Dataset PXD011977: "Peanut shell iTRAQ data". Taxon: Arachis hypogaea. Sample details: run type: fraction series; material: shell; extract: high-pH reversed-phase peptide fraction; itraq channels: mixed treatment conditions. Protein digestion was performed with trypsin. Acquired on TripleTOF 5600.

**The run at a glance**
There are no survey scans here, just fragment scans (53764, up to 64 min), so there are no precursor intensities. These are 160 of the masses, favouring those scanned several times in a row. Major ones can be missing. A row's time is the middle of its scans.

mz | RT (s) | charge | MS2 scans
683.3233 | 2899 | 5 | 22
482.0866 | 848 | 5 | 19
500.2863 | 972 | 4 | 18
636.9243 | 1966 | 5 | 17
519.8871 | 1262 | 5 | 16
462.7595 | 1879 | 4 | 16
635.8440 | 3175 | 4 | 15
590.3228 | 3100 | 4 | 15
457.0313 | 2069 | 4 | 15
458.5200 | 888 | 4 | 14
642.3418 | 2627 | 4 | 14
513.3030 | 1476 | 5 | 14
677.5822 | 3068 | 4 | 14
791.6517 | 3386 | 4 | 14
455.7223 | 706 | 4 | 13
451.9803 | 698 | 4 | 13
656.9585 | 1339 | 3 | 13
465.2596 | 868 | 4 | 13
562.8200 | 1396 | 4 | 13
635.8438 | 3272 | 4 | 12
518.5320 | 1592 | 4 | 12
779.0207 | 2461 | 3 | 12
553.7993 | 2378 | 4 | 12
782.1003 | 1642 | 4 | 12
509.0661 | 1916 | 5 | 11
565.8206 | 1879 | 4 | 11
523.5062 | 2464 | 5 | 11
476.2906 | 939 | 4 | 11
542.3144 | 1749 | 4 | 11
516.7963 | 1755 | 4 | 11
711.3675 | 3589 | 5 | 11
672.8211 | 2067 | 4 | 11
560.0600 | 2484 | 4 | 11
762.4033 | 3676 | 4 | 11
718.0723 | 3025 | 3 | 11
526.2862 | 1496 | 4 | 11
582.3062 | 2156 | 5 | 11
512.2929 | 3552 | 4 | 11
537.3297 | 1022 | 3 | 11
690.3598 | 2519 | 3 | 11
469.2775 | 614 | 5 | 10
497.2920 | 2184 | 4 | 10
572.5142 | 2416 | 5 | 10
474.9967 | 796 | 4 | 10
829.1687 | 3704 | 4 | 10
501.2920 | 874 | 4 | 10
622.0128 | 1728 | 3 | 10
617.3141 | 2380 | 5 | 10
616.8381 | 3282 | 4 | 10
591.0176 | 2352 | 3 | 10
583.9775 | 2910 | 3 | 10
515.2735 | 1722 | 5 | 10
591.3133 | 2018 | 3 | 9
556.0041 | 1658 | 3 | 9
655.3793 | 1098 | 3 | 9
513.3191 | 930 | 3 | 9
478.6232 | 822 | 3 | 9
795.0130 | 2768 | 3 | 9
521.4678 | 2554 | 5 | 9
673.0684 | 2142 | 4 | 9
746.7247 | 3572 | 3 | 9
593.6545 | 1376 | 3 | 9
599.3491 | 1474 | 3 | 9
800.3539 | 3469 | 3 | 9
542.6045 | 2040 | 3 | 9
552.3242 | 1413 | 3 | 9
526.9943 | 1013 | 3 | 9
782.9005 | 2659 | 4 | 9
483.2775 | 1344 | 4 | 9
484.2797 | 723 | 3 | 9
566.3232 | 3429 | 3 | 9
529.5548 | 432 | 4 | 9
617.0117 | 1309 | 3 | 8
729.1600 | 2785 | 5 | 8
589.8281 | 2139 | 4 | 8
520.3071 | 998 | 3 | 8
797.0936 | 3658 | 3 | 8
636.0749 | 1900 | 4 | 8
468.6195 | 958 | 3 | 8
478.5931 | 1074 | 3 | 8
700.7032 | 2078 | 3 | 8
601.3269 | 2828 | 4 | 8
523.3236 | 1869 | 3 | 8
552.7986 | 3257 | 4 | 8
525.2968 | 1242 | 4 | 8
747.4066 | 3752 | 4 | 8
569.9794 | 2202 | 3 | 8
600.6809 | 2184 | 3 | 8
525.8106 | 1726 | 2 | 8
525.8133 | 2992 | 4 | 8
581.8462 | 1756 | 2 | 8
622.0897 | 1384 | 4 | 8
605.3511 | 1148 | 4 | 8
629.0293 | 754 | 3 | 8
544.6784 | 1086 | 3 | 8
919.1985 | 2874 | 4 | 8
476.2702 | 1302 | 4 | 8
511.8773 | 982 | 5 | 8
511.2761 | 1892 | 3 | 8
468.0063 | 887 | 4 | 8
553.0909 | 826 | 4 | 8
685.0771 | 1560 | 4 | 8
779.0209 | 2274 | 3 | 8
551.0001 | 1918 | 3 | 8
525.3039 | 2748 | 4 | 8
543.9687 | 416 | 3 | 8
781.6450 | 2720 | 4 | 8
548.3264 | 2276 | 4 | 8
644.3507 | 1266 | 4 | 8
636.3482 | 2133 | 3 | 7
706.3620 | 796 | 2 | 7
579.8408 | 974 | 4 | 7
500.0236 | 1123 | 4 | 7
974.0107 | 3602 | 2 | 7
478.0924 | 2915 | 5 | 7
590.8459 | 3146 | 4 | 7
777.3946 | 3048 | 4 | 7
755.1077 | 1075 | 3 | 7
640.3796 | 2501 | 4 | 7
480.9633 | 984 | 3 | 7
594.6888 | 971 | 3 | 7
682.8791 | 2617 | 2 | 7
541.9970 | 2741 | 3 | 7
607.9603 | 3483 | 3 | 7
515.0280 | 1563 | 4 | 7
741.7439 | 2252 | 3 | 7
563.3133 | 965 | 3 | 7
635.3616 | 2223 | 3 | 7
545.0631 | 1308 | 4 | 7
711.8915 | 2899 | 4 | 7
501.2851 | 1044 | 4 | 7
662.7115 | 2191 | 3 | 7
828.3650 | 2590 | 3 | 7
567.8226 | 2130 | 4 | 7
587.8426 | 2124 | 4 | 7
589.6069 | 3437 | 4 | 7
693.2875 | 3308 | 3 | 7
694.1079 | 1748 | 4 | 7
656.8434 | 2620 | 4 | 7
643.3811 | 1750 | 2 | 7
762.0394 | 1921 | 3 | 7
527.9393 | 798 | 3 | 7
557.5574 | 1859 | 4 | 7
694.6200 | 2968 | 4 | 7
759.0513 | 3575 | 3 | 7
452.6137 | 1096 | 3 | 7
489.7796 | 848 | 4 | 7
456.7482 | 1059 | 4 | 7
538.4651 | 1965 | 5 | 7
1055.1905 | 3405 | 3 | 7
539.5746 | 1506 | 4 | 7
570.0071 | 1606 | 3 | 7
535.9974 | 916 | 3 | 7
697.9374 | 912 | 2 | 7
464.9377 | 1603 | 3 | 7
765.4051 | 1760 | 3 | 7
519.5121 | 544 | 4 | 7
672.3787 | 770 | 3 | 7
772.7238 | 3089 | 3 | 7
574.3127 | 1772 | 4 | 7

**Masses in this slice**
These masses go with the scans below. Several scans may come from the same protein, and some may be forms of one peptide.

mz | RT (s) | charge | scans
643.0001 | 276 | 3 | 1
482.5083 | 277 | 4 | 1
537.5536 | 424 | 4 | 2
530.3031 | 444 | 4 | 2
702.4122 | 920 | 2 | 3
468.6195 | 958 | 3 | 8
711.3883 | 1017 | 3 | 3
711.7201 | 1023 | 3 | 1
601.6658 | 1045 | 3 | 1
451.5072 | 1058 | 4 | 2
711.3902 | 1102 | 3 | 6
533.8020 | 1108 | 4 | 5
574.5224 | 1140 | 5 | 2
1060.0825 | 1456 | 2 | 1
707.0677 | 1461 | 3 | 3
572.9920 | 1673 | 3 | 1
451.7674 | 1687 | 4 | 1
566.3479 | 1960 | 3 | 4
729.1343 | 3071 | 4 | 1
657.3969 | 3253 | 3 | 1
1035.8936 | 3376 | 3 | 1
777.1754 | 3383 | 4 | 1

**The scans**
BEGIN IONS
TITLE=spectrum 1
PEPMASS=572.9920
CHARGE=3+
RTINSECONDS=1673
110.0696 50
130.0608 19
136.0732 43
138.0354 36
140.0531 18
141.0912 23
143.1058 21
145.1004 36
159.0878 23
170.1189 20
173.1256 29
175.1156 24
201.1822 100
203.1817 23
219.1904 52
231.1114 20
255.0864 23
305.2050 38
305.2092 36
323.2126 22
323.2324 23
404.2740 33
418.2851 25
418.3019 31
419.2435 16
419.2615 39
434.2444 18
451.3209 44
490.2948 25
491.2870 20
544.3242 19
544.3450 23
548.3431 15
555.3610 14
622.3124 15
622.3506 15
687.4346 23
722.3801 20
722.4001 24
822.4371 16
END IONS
Proposed peptides:
- [+304.2054]-VGSLSFTVTSATSR (probable, 90%)
Assignments:
  175.1156 y1
  404.2740 b1
  434.2444 y4
  548.3431 b3
  622.3124 y6
  822.4371 y8

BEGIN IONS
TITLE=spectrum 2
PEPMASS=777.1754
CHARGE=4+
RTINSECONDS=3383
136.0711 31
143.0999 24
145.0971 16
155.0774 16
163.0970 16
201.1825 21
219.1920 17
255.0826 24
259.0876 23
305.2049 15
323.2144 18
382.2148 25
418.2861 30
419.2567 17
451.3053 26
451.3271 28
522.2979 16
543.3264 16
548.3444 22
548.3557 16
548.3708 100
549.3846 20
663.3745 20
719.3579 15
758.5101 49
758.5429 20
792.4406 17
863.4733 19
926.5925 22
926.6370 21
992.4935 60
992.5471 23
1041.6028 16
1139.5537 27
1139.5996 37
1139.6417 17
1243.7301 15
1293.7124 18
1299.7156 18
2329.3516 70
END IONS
Proposed peptides:
- [+304.2054]-NMLEAEFPGINVVLANYPAPLPK[+304.2054] (probable, 90%)
Assignments:
  419.2567 b1
  451.3271 y1
  522.2979 a2
  548.3708 y2
  663.3745 b3
  758.5101 y4
  863.4733 b5
  926.5925 y6
  992.4935 b6
  1139.5537 b7

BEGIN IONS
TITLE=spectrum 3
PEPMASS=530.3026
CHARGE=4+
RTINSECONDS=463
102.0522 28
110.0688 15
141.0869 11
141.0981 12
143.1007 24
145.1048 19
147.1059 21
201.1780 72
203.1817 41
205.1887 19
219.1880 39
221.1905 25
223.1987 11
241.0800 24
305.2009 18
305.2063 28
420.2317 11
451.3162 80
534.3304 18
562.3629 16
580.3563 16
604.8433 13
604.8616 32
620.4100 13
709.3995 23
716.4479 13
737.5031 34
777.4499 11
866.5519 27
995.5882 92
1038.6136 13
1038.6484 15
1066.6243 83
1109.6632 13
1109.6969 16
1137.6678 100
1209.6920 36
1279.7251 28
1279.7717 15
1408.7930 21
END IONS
Proposed peptides:
- [+304.2054]-K[+304.2054]EEAAAAEEEK[+304.2054] with an M+1 precursor (secure, 99%)
Assignments:
  451.3162 y1
  580.3563 y2
  604.8616 b6(2+)
  709.3995 y3
  737.5031 b1
  866.5519 b2
  995.5882 b3
  1066.6243 b4
  1137.6678 b5
  1279.7251 b7
  1408.7930 b8

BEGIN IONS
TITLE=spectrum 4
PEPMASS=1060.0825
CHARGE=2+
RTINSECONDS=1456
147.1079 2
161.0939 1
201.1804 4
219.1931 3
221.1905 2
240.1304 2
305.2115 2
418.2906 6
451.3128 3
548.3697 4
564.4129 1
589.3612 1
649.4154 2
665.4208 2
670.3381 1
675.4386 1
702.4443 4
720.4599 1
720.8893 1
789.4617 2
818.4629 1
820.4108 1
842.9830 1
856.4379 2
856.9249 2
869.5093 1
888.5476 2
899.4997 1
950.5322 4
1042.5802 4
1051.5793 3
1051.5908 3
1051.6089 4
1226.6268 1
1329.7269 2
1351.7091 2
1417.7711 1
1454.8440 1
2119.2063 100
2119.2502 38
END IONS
Proposed peptides:
- [+304.2054]-LGNLSFQSYRPTK[+304.2054] (probable, 85%)
Assignments:
  305.2115 tag ion
  418.2906 b1
  451.3128 y1
  589.3612 b3
  649.4154 y3
  702.4443 b4
  789.4617 b5
  1051.5908 precursor-17(2+)
  1417.7711 y9
  2119.2063 precursor

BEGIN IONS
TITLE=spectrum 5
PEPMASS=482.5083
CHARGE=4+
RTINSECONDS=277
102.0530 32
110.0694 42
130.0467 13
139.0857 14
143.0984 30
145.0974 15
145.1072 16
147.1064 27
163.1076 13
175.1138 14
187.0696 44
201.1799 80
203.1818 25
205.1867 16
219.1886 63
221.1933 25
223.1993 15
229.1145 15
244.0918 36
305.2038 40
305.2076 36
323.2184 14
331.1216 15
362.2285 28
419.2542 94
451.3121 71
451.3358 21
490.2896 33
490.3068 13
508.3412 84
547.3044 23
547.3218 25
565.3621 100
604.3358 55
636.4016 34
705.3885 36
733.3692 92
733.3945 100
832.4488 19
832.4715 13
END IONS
Proposed peptides:
- [+304.2054]-GGAGGEVESGGEAGGK[+304.2054] (secure, 99%)
Assignments:
  187.0696 internal GE
  244.0918 internal GGE
  362.2285 b1
  419.2542 b2
  451.3121 y1
  490.2896 b3
  508.3412 y2
  547.3218 b4
  565.3621 y3
  604.3358 b5
  636.4016 y4
  705.3885 a6
  733.3692 b6
  832.4488 b7

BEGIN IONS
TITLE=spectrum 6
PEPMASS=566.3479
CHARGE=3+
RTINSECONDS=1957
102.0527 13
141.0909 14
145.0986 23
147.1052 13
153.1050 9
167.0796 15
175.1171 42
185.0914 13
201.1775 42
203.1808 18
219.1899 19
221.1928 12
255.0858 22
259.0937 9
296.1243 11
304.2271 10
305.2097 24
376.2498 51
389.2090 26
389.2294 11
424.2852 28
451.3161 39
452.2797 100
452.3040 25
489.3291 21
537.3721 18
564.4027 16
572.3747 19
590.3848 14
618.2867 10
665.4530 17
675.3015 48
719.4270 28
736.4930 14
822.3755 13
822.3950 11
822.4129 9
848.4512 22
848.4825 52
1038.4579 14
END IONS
Proposed peptides:
- [+304.2054]-ALTEEIATLK[+304.2054] (secure, 99%)
Assignments:
  376.2498 b1
  451.3161 y1
  489.3291 b2
  564.4027 y2
  572.3747 b3-18
  590.3848 b3
  665.4530 y3
  719.4270 b4
  736.4930 y4
  848.4512 b5

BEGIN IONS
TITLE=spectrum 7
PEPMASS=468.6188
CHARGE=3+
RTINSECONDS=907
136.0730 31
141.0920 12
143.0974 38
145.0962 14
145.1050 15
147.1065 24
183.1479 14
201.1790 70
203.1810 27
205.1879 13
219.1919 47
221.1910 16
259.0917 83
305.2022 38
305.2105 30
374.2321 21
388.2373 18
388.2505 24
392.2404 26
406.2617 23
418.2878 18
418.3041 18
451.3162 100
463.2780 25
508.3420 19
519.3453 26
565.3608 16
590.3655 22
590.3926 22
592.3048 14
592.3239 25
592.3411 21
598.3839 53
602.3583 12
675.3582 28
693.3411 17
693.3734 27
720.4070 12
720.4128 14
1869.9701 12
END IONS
Proposed peptides:
- [+304.2054]-SAETLFK[+304.2054] (secure, 99%)
Assignments:
  305.2105 tag ion
  392.2404 b1
  451.3162 y1
  463.2780 b2
  592.3239 b3
  598.3839 y2
  675.3582 b4-18
  693.3734 b4

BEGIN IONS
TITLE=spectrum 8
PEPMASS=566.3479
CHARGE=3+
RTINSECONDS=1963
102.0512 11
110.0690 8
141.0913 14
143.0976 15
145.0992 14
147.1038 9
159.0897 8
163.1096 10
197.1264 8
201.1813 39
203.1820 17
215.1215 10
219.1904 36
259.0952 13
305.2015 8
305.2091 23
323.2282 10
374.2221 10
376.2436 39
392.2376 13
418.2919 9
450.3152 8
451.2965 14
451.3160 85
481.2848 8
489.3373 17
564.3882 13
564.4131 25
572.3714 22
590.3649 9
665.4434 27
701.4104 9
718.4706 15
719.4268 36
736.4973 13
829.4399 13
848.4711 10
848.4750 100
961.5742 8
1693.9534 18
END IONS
The same precursor as scan 6 and at about the same time. Recurring here: scan 6's b1, b2, b4, b5, y1, y2, y3 and y4.
Proposed peptides:
- [+304.2054]-ALTEEIATLK[+304.2054] (secure, 99%)
Assignments:
  376.2436 b1
  451.3160 y1
  489.3373 b2
  564.4131 y2
  572.3714 b3-18
  665.4434 y3
  701.4104 b4-18
  718.4706 y4-18
  719.4268 b4
  736.4973 y4
  848.4711 b5
  961.5742 y6-17

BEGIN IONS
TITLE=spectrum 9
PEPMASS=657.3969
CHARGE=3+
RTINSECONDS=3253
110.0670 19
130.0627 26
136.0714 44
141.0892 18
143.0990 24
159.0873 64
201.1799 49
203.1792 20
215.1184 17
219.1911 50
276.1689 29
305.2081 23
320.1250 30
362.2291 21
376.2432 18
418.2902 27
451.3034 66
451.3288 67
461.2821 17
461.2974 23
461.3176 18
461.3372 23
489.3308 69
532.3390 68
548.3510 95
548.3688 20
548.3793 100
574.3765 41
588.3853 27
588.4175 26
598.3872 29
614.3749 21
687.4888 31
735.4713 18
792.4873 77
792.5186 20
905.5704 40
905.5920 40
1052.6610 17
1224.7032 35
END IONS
Proposed peptides:
- [+304.2054]-LVQFWSLDIIK[+304.2054] (uncertain, 50%)
Assignments:
  418.2902 b1
  792.4873 b4
  792.5186 y4
  905.5920 y5

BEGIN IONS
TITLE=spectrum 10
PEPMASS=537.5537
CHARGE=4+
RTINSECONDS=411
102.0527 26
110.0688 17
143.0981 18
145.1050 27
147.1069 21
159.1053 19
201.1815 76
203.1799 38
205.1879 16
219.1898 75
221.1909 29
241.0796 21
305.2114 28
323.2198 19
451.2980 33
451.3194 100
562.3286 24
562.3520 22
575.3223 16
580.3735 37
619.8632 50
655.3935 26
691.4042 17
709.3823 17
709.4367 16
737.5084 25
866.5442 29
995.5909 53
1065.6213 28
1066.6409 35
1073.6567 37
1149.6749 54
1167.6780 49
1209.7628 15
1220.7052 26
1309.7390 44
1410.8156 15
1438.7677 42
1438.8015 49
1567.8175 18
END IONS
Proposed peptides:
- [+304.2054]-K[+304.2054]EEATAAEEEK[+304.2054] (secure, 99%)
Assignments:
  305.2114 tag ion
  451.3194 y1
  562.3520 y2-18
  619.8632 b6(2+)
  655.3935 b7(2+)
  691.4042 y3-18
  737.5084 b1
  866.5442 b2
  995.5909 b3
  1066.6409 b4
  1149.6749 b5-18
  1167.6780 b5
  1220.7052 b6-18
  1309.7390 b7
  1438.8015 b8
  1567.8175 b9

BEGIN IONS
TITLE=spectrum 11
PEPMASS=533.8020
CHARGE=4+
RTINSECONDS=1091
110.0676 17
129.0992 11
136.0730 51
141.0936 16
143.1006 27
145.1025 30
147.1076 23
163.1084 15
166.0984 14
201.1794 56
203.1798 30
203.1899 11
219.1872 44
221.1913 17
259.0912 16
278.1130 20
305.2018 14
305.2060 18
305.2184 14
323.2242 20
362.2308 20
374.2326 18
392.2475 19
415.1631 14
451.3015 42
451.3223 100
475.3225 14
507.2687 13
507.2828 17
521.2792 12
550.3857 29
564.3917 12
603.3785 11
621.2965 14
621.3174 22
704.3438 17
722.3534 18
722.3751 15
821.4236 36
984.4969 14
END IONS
Proposed peptides:
- [+304.2054]-SN[+0.9840]NTVYNATAAGIVK[+304.2054] (favoured, 80%)
- [+304.2054]-SNN[+0.9840]TVYNATAAGIVK[+304.2054] (outside chance, 15%)
Assignments, assuming the first:
  136.0730 imm Y
  392.2475 b1
  451.3223 y1
  507.2687 b2
  550.3857 y2
  621.3174 b3
  704.3438 b4-18
  722.3534 b4
  821.4236 b5
  984.4969 b6

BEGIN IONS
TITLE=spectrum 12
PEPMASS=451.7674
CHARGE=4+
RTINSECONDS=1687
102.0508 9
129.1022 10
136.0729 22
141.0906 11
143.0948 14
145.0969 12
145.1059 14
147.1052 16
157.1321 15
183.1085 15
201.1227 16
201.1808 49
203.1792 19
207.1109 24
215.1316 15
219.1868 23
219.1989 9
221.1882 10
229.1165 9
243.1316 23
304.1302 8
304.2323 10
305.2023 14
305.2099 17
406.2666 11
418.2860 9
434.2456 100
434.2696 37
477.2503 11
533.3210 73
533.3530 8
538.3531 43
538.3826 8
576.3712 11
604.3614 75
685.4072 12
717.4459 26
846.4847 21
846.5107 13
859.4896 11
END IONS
Proposed peptides:
- [+304.2054]-EVALEVSSFSK[+304.2054] (probable, 90%)
- [+304.2054]-EVAIEVSSFSK[+304.2054] (outside chance, 10%)
Assignments, assuming the first:
  406.2666 a1
  533.3210 b2
  538.3531 y2
  576.3712 a3
  604.3614 b3
  685.4072 y3
  717.4459 b4
  846.4847 b5
  859.4896 y5

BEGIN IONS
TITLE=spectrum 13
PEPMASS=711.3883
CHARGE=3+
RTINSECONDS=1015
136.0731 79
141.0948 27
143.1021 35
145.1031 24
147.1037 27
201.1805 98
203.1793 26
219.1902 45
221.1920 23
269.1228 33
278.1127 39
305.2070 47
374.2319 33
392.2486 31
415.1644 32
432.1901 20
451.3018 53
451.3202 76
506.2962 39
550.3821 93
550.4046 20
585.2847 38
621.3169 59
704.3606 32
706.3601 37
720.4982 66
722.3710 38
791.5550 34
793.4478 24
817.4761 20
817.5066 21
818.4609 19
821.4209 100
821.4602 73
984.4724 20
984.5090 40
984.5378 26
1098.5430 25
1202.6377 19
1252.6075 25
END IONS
Proposed peptides:
- [+304.2054]-SNN[+0.9840]TVYNATAAGIVK[+304.2054] (probable, 85%)
- [+304.2054]-SN[+0.9840]NTVYNATAAGIVK[+304.2054] (outside chance, 10%)
Assignments, assuming the first:
  136.0731 imm Y
  392.2486 b1
  451.3202 y1
  506.2962 b2
  550.3821 y2
  621.3169 b3
  704.3606 b4-18
  720.4982 y4
  722.3710 b4
  821.4209 b5
  984.5090 b6
  1098.5430 b7
  1252.6075 b9-18

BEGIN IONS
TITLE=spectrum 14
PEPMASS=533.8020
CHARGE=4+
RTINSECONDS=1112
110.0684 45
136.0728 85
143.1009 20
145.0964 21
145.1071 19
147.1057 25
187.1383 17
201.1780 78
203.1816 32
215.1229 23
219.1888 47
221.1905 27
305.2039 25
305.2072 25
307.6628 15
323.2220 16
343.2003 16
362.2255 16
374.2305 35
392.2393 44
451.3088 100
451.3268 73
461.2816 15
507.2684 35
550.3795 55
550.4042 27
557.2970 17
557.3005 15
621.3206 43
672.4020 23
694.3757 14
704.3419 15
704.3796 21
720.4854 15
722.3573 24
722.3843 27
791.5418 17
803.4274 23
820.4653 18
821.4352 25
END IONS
Same neutral mass as scan 13, in a different charge state, but 2 min later. A modification may sit on another residue here, which would move the fragments between the two sites. Shared peaks include scan 13's b1, b3, b4, b5, y1, y2 and y4.
Proposed peptides:
- [+304.2054]-SN[+0.9840]NTVYNATAAGIVK[+304.2054] (probable, 85%)
- [+304.2054]-SNN[+0.9840]TVYNATAAGIVK[+304.2054] (outside chance, 10%)
Assignments, assuming the first:
  136.0728 imm Y
  392.2393 b1
  451.3268 y1
  507.2684 b2
  550.3795 y2
  621.3206 b3
  704.3419 b4-18
  720.4854 y4
  722.3573 b4
  791.5418 y5
  803.4274 b5-18
  821.4352 b5

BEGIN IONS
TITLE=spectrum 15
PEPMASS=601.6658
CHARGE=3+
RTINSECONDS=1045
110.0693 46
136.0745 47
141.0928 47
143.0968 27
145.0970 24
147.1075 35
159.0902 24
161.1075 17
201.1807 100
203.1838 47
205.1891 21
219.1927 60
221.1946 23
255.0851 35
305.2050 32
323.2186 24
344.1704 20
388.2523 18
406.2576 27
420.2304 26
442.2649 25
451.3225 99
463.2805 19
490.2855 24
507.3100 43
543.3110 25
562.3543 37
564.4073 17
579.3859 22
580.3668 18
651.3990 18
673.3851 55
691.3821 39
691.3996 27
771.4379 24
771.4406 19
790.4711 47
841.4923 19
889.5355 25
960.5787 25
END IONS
Proposed peptides:
- [+304.2054]-HTVEFSFAEK[+304.2054] (secure, 98%)
Assignments:
  110.0693 imm H
  442.2649 b1
  451.3225 y1
  543.3110 b2
  562.3543 y2-18
  580.3668 y2
  651.3990 y3
  771.4379 b4

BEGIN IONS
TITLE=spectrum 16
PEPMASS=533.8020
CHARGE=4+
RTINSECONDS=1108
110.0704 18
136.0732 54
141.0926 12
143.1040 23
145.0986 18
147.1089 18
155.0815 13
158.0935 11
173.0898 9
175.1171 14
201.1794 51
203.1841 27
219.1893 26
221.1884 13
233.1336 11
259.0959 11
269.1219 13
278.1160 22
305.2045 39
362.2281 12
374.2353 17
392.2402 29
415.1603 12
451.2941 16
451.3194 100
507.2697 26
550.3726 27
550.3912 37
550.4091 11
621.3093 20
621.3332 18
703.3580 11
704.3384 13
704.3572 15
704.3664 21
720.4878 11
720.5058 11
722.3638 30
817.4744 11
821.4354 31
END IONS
Same precursor as scan 14 and at about the same time. Recurring here: that scan's b1, b2, b3, b4, b5, y1, y2 and y4.
Proposed peptides:
- [+304.2054]-SN[+0.9840]NTVYNATAAGIVK[+304.2054] (probable, 90%)
- [+304.2054]-SNN[+0.9840]TVYNATAAGIVK[+304.2054] (outside chance, 10%)
Assignments, assuming the first:
  136.0732 imm Y
  392.2402 b1
  451.3194 y1
  507.2697 b2
  550.3912 y2
  621.3093 b3
  704.3572 b4-18
  720.4878 y4
  722.3638 b4
  821.4354 b5

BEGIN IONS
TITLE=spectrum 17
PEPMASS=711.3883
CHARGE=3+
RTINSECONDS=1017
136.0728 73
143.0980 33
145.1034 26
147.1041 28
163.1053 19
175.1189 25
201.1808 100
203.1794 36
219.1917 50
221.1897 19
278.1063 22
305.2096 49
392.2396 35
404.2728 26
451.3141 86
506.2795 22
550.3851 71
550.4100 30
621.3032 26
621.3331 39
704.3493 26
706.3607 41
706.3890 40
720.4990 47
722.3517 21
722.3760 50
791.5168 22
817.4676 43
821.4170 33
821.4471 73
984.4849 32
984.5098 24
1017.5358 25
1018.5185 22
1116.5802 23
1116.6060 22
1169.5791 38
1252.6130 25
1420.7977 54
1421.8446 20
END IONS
Same precursor as scan 13 and at about the same time. Recurring here: that scan's b1, b3, b5, y1, y2 and y4.
Proposed peptides:
- [+304.2054]-SNN[+0.9840]TVYNATAAGIVK[+304.2054] (probable, 95%)
Assignments:
  136.0728 imm Y
  305.2096 tag ion
  392.2396 b1
  451.3141 y1
  506.2795 b2
  550.3851 y2
  621.3032 b3
  704.3493 b4-18
  720.4990 y4
  722.3517 b4
  791.5168 y5
  821.4170 b5
  984.4849 b6
  1169.5791 b8
  1252.6130 b9-18

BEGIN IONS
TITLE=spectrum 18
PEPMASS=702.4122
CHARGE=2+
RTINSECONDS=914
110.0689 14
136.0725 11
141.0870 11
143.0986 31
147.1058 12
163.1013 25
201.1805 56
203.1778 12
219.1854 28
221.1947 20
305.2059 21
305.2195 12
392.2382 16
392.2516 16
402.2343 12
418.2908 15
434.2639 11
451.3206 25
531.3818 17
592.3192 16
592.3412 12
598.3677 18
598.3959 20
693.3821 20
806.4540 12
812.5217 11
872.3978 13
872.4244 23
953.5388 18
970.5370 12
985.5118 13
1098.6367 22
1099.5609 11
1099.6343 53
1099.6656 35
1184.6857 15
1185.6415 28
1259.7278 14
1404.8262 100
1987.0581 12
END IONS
Same neutral mass as scan 7, in a different charge state and at about the same time. The peaks in common include that scan's b1, b3, b4, y1 and y2.
Proposed peptides:
- [+304.2054]-SAETLFK[+304.2054] (secure, 99%)
Assignments:
  392.2382 b1
  451.3206 y1
  592.3192 b3
  598.3959 y2
  693.3821 b4
  806.4540 b5
  812.5217 y4
  953.5388 b6

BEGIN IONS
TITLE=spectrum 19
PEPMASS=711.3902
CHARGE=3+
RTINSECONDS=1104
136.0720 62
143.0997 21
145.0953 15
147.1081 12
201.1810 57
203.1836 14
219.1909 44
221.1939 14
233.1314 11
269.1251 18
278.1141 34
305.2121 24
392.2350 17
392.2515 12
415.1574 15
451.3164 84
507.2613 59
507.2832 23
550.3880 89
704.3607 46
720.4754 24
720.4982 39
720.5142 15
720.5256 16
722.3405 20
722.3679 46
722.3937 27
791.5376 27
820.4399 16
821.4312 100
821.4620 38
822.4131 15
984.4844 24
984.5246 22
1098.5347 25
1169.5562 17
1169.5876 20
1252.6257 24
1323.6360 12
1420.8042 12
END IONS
Same precursor as scan 13. A modification may sit on another residue here, which would move the fragments between the two sites. Shared peaks include scan 13's b1, b4, b5, b7, y1, y2 and y4.
Proposed peptides:
- [+304.2054]-SN[+0.9840]NTVYNATAAGIVK[+304.2054] (probable, 85%)
- [+304.2054]-SNN[+0.9840]TVYNATAAGIVK[+304.2054] (outside chance, 15%)
Assignments, assuming the first:
  278.1141 internal YN
  305.2121 tag ion
  392.2515 b1
  451.3164 y1
  507.2832 b2
  550.3880 y2
  704.3607 b4-18
  720.4982 y4
  722.3679 b4
  791.5376 y5
  821.4312 b5
  984.4844 b6
  1098.5347 b7
  1169.5876 b8
  1252.6257 b9-18
  1323.6360 b10-18

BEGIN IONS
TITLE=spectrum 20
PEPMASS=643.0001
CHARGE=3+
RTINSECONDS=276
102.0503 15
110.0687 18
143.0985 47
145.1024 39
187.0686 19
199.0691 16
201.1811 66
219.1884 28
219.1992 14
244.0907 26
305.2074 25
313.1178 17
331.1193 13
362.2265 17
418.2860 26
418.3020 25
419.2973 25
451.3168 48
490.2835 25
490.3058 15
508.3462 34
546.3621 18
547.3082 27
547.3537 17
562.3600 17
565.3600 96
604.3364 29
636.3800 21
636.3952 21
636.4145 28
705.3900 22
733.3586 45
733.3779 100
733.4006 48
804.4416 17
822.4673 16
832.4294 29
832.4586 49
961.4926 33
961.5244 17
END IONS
Same neutral mass as scan 5, in a different charge state and at about the same time. Shared peaks include that scan's b4, b5, b6, b7, y1, y2, y3 and y4.
Proposed peptides:
- [+304.2054]-GGAGGEVESGGEAGGK[+304.2054] (secure, 99%)
Assignments:
  244.0907 internal GGE
  451.3168 y1
  490.2835 b3
  508.3462 y2
  547.3082 b4
  547.3537 y3-18
  565.3600 y3
  604.3364 b5
  636.3952 y4
  733.3779 b6
  804.4416 y6-18
  822.4673 y6
  832.4586 b7
  961.4926 b8

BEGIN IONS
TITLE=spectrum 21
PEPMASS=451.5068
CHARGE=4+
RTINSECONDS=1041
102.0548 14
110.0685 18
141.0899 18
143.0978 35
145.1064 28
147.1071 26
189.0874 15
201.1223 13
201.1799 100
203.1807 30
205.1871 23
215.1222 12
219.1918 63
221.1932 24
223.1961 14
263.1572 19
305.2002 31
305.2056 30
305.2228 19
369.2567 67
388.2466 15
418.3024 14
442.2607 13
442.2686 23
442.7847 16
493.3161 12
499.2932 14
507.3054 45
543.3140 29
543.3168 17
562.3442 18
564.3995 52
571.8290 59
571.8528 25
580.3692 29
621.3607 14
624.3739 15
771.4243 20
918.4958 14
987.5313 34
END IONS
The same neutral mass as scan 15, in a different charge state and at about the same time. Shared peaks include scan 15's b1, b2 and b4.
Proposed peptides:
- [+304.2054]-HTVEFSFAEK[+304.2054] (secure, 99%)
Assignments:
  102.0548 imm E
  110.0685 imm H
  263.1572 b2-18(2+)
  442.2686 b1
  543.3168 b2
  562.3442 y2-18
  624.3739 b3-18
  771.4243 b4
  918.4958 b5

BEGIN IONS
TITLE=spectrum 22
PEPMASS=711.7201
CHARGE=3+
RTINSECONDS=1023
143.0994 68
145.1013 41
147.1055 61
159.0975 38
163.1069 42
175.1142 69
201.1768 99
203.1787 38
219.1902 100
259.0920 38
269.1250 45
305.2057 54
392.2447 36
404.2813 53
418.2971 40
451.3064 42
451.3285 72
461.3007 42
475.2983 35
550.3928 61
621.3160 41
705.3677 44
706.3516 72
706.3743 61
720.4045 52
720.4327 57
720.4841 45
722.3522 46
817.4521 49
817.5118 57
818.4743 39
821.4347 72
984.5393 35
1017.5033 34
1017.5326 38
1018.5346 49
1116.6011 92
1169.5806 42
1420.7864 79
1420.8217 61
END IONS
Proposed peptides:
- [+304.2054]-SN[+0.9840]NTVYNATAAGIVK[+304.2054] with an M+1 precursor (uncertain, 40%)
- [+304.2054]-SNN[+0.9840]TVYN[+0.9840]ATAAGIVK[+304.2054] (outside chance, 10%)
- [+304.2054]-SN[+0.9840]NTVYN[+0.9840]ATAAGIVK[+304.2054] (outside chance, 5%)
Assignments, assuming the first:
  392.2447 b1
  550.3928 y2
  621.3160 b3
  720.4841 y4
  722.3522 b4
  821.4347 b5
  1169.5806 b8

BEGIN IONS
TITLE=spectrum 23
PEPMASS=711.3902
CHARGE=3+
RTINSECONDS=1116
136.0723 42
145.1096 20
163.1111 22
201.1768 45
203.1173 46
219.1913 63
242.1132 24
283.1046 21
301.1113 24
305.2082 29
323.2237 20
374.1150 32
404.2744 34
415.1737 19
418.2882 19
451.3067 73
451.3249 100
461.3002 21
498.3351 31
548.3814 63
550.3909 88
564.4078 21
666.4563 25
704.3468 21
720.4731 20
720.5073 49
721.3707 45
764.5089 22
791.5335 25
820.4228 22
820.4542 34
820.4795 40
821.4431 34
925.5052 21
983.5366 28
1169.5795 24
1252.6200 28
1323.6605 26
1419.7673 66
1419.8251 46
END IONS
Same precursor as scan 19 and at about the same time. A modification may sit on another residue here, which would move the fragments between the two sites. Recurring here: that scan's b8, y1, y2, y4 and y5.
Proposed peptides:
- [+304.2054]-SNNTVYN[+0.9840]ATAAGIVK[+304.2054] (favoured, 80%)
Assignments:
  451.3249 y1
  550.3909 y2
  704.3468 b4-17
  720.5073 y4
  791.5335 y5
  820.4542 b5
  1169.5795 b8
  1252.6200 b9-18
  1323.6605 b10-18

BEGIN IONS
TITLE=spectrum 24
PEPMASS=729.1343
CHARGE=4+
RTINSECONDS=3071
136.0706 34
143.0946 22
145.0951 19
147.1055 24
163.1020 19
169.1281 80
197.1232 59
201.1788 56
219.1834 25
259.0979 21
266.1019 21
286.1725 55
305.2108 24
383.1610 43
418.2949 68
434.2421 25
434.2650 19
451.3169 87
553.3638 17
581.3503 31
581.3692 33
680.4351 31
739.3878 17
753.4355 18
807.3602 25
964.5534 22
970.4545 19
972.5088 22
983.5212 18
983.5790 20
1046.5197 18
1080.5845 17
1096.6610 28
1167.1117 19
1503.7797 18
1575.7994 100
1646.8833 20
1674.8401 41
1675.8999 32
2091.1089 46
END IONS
Proposed peptides:
- [+304.2054]-EEEDYIRPPAAVLSSEIEVPVPVA (uncertain, 60%)
Assignments:
  286.1725 y3
  305.2108 tag ion
  581.3692 y6
  807.3602 b4
  972.5088 b15-18(2+)
  1167.1117 b18(2+)
  1575.7994 b11
  1674.8401 b12

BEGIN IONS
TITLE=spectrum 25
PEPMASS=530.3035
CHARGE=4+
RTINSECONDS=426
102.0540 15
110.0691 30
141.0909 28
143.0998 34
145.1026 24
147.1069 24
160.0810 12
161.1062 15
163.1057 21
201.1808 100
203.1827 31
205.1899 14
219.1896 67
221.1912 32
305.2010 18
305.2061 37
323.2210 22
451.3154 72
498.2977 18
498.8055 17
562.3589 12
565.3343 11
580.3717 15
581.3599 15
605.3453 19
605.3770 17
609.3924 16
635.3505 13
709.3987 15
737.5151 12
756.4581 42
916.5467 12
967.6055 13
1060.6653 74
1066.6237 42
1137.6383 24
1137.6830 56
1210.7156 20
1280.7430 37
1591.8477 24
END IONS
Proposed peptides:
- [+304.2054]-K[+304.2054]EEAAAAEEEK[+304.2054] with an M+1 precursor (secure, 99%)
Assignments:
  102.0540 imm E
  451.3154 y1
  498.2977 b3(2+)
  562.3589 y2-18
  580.3717 y2
  709.3987 y3
  737.5151 b1
  967.6055 a3
  1066.6237 b4
  1137.6830 b5

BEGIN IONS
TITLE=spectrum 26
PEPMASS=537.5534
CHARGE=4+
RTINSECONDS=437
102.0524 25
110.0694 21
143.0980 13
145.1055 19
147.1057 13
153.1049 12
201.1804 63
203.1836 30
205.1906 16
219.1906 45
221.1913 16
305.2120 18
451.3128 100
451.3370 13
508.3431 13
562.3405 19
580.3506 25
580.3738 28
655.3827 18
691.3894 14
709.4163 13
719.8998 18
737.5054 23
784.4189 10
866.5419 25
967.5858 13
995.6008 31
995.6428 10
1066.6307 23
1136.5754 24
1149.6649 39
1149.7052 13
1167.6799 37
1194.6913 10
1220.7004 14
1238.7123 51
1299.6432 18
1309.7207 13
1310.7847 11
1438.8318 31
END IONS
The same precursor as scan 10 and at about the same time. Recurring here: that scan's b1, b2, b3, b4, b5, b7(2+) and y1.
Proposed peptides:
- [+304.2054]-K[+304.2054]EEATAAEEEK[+304.2054] (secure, 99%)
Assignments:
  305.2120 tag ion
  451.3128 y1
  562.3405 y2-18
  580.3506 y2
  655.3827 b7(2+)
  691.3894 y3-18
  709.4163 y3
  719.8998 b8(2+)
  737.5054 b1
  784.4189 b9(2+)
  866.5419 b2
  967.5858 a3
  995.6008 b3
  1066.6307 b4
  1149.6649 b5-18
  1167.6799 b5
  1220.7004 b6-18
  1238.7123 b6

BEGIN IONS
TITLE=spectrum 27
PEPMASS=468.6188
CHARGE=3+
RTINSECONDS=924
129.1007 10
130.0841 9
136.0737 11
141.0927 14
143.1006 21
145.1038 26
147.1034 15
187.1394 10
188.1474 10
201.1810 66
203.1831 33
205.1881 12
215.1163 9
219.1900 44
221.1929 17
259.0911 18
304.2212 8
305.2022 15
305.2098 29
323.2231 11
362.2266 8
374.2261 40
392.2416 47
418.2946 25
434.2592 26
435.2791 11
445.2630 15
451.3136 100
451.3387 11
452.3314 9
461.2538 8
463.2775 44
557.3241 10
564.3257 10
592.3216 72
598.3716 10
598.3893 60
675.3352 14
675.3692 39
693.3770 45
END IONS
Same precursor as scan 7 and at about the same time. Recurring here: scan 7's b1, b2, b3, b4, y1 and y2.
Proposed peptides:
- [+304.2054]-SAETLFK[+304.2054] (secure, 99%)
Assignments:
  305.2098 tag ion
  392.2416 b1
  435.2791 a2
  445.2630 b2-18
  451.3136 y1
  463.2775 b2
  564.3257 a3
  592.3216 b3
  598.3893 y2
  675.3692 b4-18
  693.3770 b4

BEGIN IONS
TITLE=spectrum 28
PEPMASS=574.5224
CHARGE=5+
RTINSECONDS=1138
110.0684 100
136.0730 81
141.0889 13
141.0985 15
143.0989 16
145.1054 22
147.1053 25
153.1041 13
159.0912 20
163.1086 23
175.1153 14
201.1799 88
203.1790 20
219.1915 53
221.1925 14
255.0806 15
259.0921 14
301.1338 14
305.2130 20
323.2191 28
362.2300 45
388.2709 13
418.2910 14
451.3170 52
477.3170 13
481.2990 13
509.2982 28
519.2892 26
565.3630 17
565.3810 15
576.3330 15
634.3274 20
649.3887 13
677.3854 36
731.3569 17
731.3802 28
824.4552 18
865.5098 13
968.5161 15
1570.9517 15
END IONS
Proposed peptides:
- [+304.2054]-TAAEFYVPDPK[+304.2054]PEHINK[+304.2054] (probable, 90%)
Assignments:
  110.0684 imm H
  136.0730 imm Y
  305.2130 tag ion
  451.3170 y1
  565.3630 y2
  649.3887 a4
  677.3854 b4
  824.4552 b5
  1570.9517 y8

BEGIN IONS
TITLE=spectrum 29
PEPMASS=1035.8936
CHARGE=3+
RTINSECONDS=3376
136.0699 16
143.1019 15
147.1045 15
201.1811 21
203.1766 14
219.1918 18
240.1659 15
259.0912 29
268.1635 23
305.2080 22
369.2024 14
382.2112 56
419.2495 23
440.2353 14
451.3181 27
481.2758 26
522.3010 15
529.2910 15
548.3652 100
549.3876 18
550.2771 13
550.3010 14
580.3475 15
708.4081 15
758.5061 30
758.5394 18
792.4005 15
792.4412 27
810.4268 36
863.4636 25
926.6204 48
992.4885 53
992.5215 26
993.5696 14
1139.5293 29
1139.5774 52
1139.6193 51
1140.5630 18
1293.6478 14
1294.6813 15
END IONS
The same neutral mass as scan 2, in a different charge state and at about the same time. Shared peaks include scan 2's b1, b5, b6, b7, y1, y2 and y4.
Proposed peptides:
- [+304.2054]-NMLEAEFPGINVVLANYPAPLPK[+304.2054] (probable, 90%)
Assignments:
  268.1635 internal PGI
  382.2112 internal PGIN
  419.2495 b1
  451.3181 y1
  481.2758 internal PGINV
  522.3010 a2
  548.3652 y2
  550.3010 b2
  580.3475 internal PGINVV
  758.5061 y4
  863.4636 b5
  992.4885 b6
  1139.5774 b7
  1293.6478 b9

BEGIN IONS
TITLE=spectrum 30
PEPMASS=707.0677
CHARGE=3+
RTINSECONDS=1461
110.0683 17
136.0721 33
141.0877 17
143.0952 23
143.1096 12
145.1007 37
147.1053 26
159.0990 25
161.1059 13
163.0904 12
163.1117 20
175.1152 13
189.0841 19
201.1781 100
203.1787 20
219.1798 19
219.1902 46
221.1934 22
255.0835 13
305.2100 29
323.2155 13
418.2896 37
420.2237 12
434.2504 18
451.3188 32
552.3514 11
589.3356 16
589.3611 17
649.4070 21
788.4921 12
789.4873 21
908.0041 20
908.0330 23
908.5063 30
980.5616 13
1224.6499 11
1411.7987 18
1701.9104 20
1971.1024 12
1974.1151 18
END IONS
The same neutral mass as scan 4, at another charge and at about the same time. Shared peaks include that scan's b1, b3, y1 and y3.
Proposed peptides:
- [+304.2054]-LGNLSFQSYRPTK[+304.2054] (probable, 90%)
Assignments:
  305.2100 tag ion
  418.2896 b1
  451.3188 y1
  589.3611 b3
  649.4070 y3
  788.4921 y4-17
  789.4873 b5
  1701.9104 y12

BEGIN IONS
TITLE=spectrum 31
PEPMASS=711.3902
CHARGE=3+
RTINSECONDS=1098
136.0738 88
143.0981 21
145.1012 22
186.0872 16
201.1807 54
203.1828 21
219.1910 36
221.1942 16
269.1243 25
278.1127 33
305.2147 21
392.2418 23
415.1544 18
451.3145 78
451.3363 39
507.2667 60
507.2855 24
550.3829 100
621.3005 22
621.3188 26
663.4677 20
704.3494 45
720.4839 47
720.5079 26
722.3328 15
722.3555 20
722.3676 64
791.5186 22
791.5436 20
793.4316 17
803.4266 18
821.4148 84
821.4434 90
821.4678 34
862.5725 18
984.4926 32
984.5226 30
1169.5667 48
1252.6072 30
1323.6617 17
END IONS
Same precursor as scan 19 and at about the same time. Recurring here: scan 19's b1, b4, b5, b6, b8, y1, y2 and y4.
Proposed peptides:
- [+304.2054]-SN[+0.9840]NTVYNATAAGIVK[+304.2054] (probable, 90%)
- [+304.2054]-SNN[+0.9840]TVYNATAAGIVK[+304.2054] (outside chance, 5%)
Assignments, assuming the first:
  136.0738 imm Y
  186.0872 internal NA
  278.1127 internal YN
  392.2418 b1
  451.3145 y1
  507.2667 b2
  550.3829 y2
  621.3188 b3
  663.4677 y3
  704.3494 b4-18
  720.4839 y4
  722.3676 b4
  791.5186 y5
  793.4316 a5
  803.4266 b5-18
  821.4434 b5
  862.5725 y6
  984.4926 b6
  1169.5667 b8
  1252.6072 b9-18
  1323.6617 b10-18

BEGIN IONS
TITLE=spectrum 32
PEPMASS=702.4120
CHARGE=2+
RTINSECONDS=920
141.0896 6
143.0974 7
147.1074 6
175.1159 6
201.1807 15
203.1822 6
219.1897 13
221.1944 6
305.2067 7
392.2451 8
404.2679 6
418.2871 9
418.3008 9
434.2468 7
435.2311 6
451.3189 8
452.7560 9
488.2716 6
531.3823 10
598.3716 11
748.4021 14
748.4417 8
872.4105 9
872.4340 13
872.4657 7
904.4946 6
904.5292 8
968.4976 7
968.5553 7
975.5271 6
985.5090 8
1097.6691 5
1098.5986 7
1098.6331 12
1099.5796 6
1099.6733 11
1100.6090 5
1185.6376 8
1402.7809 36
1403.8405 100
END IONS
Proposed peptides:
- [+304.2054]-SAETLFK[+304.2054] (probable, 90%)
Assignments:
  392.2451 b1
  451.3189 y1
  1403.8405 precursor

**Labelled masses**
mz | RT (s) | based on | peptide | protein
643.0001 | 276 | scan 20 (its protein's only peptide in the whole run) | [+304.2054]-GGAGGEVESGGEAGGK[+304.2054] | Protein kinase domain-containing protein (A0A445AKR3) (rests on one peptide)
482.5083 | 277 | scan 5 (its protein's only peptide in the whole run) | [+304.2054]-GGAGGEVESGGEAGGK[+304.2054] | Protein kinase domain-containing protein (A0A445AKR3) (rests on one peptide)
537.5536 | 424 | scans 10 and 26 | [+304.2054]-K[+304.2054]EEATAAEEEK[+304.2054] | Patellin-3 (A0A445A6E4)
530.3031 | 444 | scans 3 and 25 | [+304.2054]-K[+304.2054]EEAAAAEEEK[+304.2054] with an M+1 precursor | Patellin-3 (A0A445A6E4)
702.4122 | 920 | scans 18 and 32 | [+304.2054]-SAETLFK[+304.2054] | Patellin-3 (A0A445A6E4)
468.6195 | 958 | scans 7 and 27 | [+304.2054]-SAETLFK[+304.2054] | Patellin-3 (A0A445A6E4)
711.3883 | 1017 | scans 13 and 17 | [+304.2054]-SNN[+0.9840]TVYNATAAGIVK[+304.2054] | petA
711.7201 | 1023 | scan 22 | [+304.2054]-SN[+0.9840]NTVYNATAAGIVK[+304.2054] with an M+1 precursor (only a guess) | petA, if the peptide is right
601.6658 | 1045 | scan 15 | [+304.2054]-HTVEFSFAEK[+304.2054] | Patellin-3 (A0A445A6E4)
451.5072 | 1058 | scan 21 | [+304.2054]-HTVEFSFAEK[+304.2054] | Patellin-3 (A0A445A6E4)
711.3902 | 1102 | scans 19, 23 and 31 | [+304.2054]-SN[+0.9840]NTVYNATAAGIVK[+304.2054] (site uncertain) | petA
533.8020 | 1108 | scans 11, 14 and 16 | [+304.2054]-SN[+0.9840]NTVYNATAAGIVK[+304.2054] (site uncertain) | petA
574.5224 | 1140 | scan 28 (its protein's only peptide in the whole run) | [+304.2054]-TAAEFYVPDPK[+304.2054]PEHINK[+304.2054] | rhamnogalacturonan endolyase (A0A445BU56) (rests on one peptide)
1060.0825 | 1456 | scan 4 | [+304.2054]-LGNLSFQSYRPTK[+304.2054] | petA
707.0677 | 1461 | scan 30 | [+304.2054]-LGNLSFQSYRPTK[+304.2054] | petA
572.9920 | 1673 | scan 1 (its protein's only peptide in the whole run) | [+304.2054]-VGSLSFTVTSATSR | Ubiquitin-like protease family profile domain-containing protein (A0A445A6V3) (rests on one peptide)
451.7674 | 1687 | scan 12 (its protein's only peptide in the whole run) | [+304.2054]-EVALEVSSFSK[+304.2054] | Aminotransferase class I/classII large domain-containing protein (A0A445E7W0) (rests on one peptide)
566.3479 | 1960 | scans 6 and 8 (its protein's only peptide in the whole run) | [+304.2054]-ALTEEIATLK[+304.2054] | Endoplasmic reticulum transmembrane protein (A0A445A5X1) (rests on one peptide)
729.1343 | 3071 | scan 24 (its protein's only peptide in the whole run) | [+304.2054]-EEEDYIRPPAAVLSSEIEVPVPVA (uncertain) | KH type-2 domain-containing protein (A0A445DWK8), if the peptide is right (rests on one peptide)
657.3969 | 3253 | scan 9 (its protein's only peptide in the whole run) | [+304.2054]-LVQFWSLDIIK[+304.2054] (only a guess) | Transposase, Ptta/En/Spm, plant (A0A445CEF5), if the peptide is right (rests on one peptide)
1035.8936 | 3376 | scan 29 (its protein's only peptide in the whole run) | [+304.2054]-NMLEAEFPGINVVLANYPAPLPK[+304.2054] | SelT-like protein (A0A445AKB5) (rests on one peptide)
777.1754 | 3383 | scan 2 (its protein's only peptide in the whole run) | [+304.2054]-NMLEAEFPGINVVLANYPAPLPK[+304.2054] | SelT-like protein (A0A445AKB5) (rests on one peptide)

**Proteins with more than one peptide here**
- Scans 3, 7, 10, 15, 18, 21, 25, 26, 27 and 32: 4 peptides of Patellin-3 (Ahy_B03g067309, A0A445A6E4). These scans cover residues 156-166, 188-198, 494-500 and 539-548 of its 631 residues.
- Scans 4, 11, 13, 14, 16, 17, 19, 30 and 31: 2 peptides of Cytochrome f (petA, A0A191UJ85). These scans cover residues 132-144 and 201-215 of its 320 residues. Scans 22 and 23 may belong here too.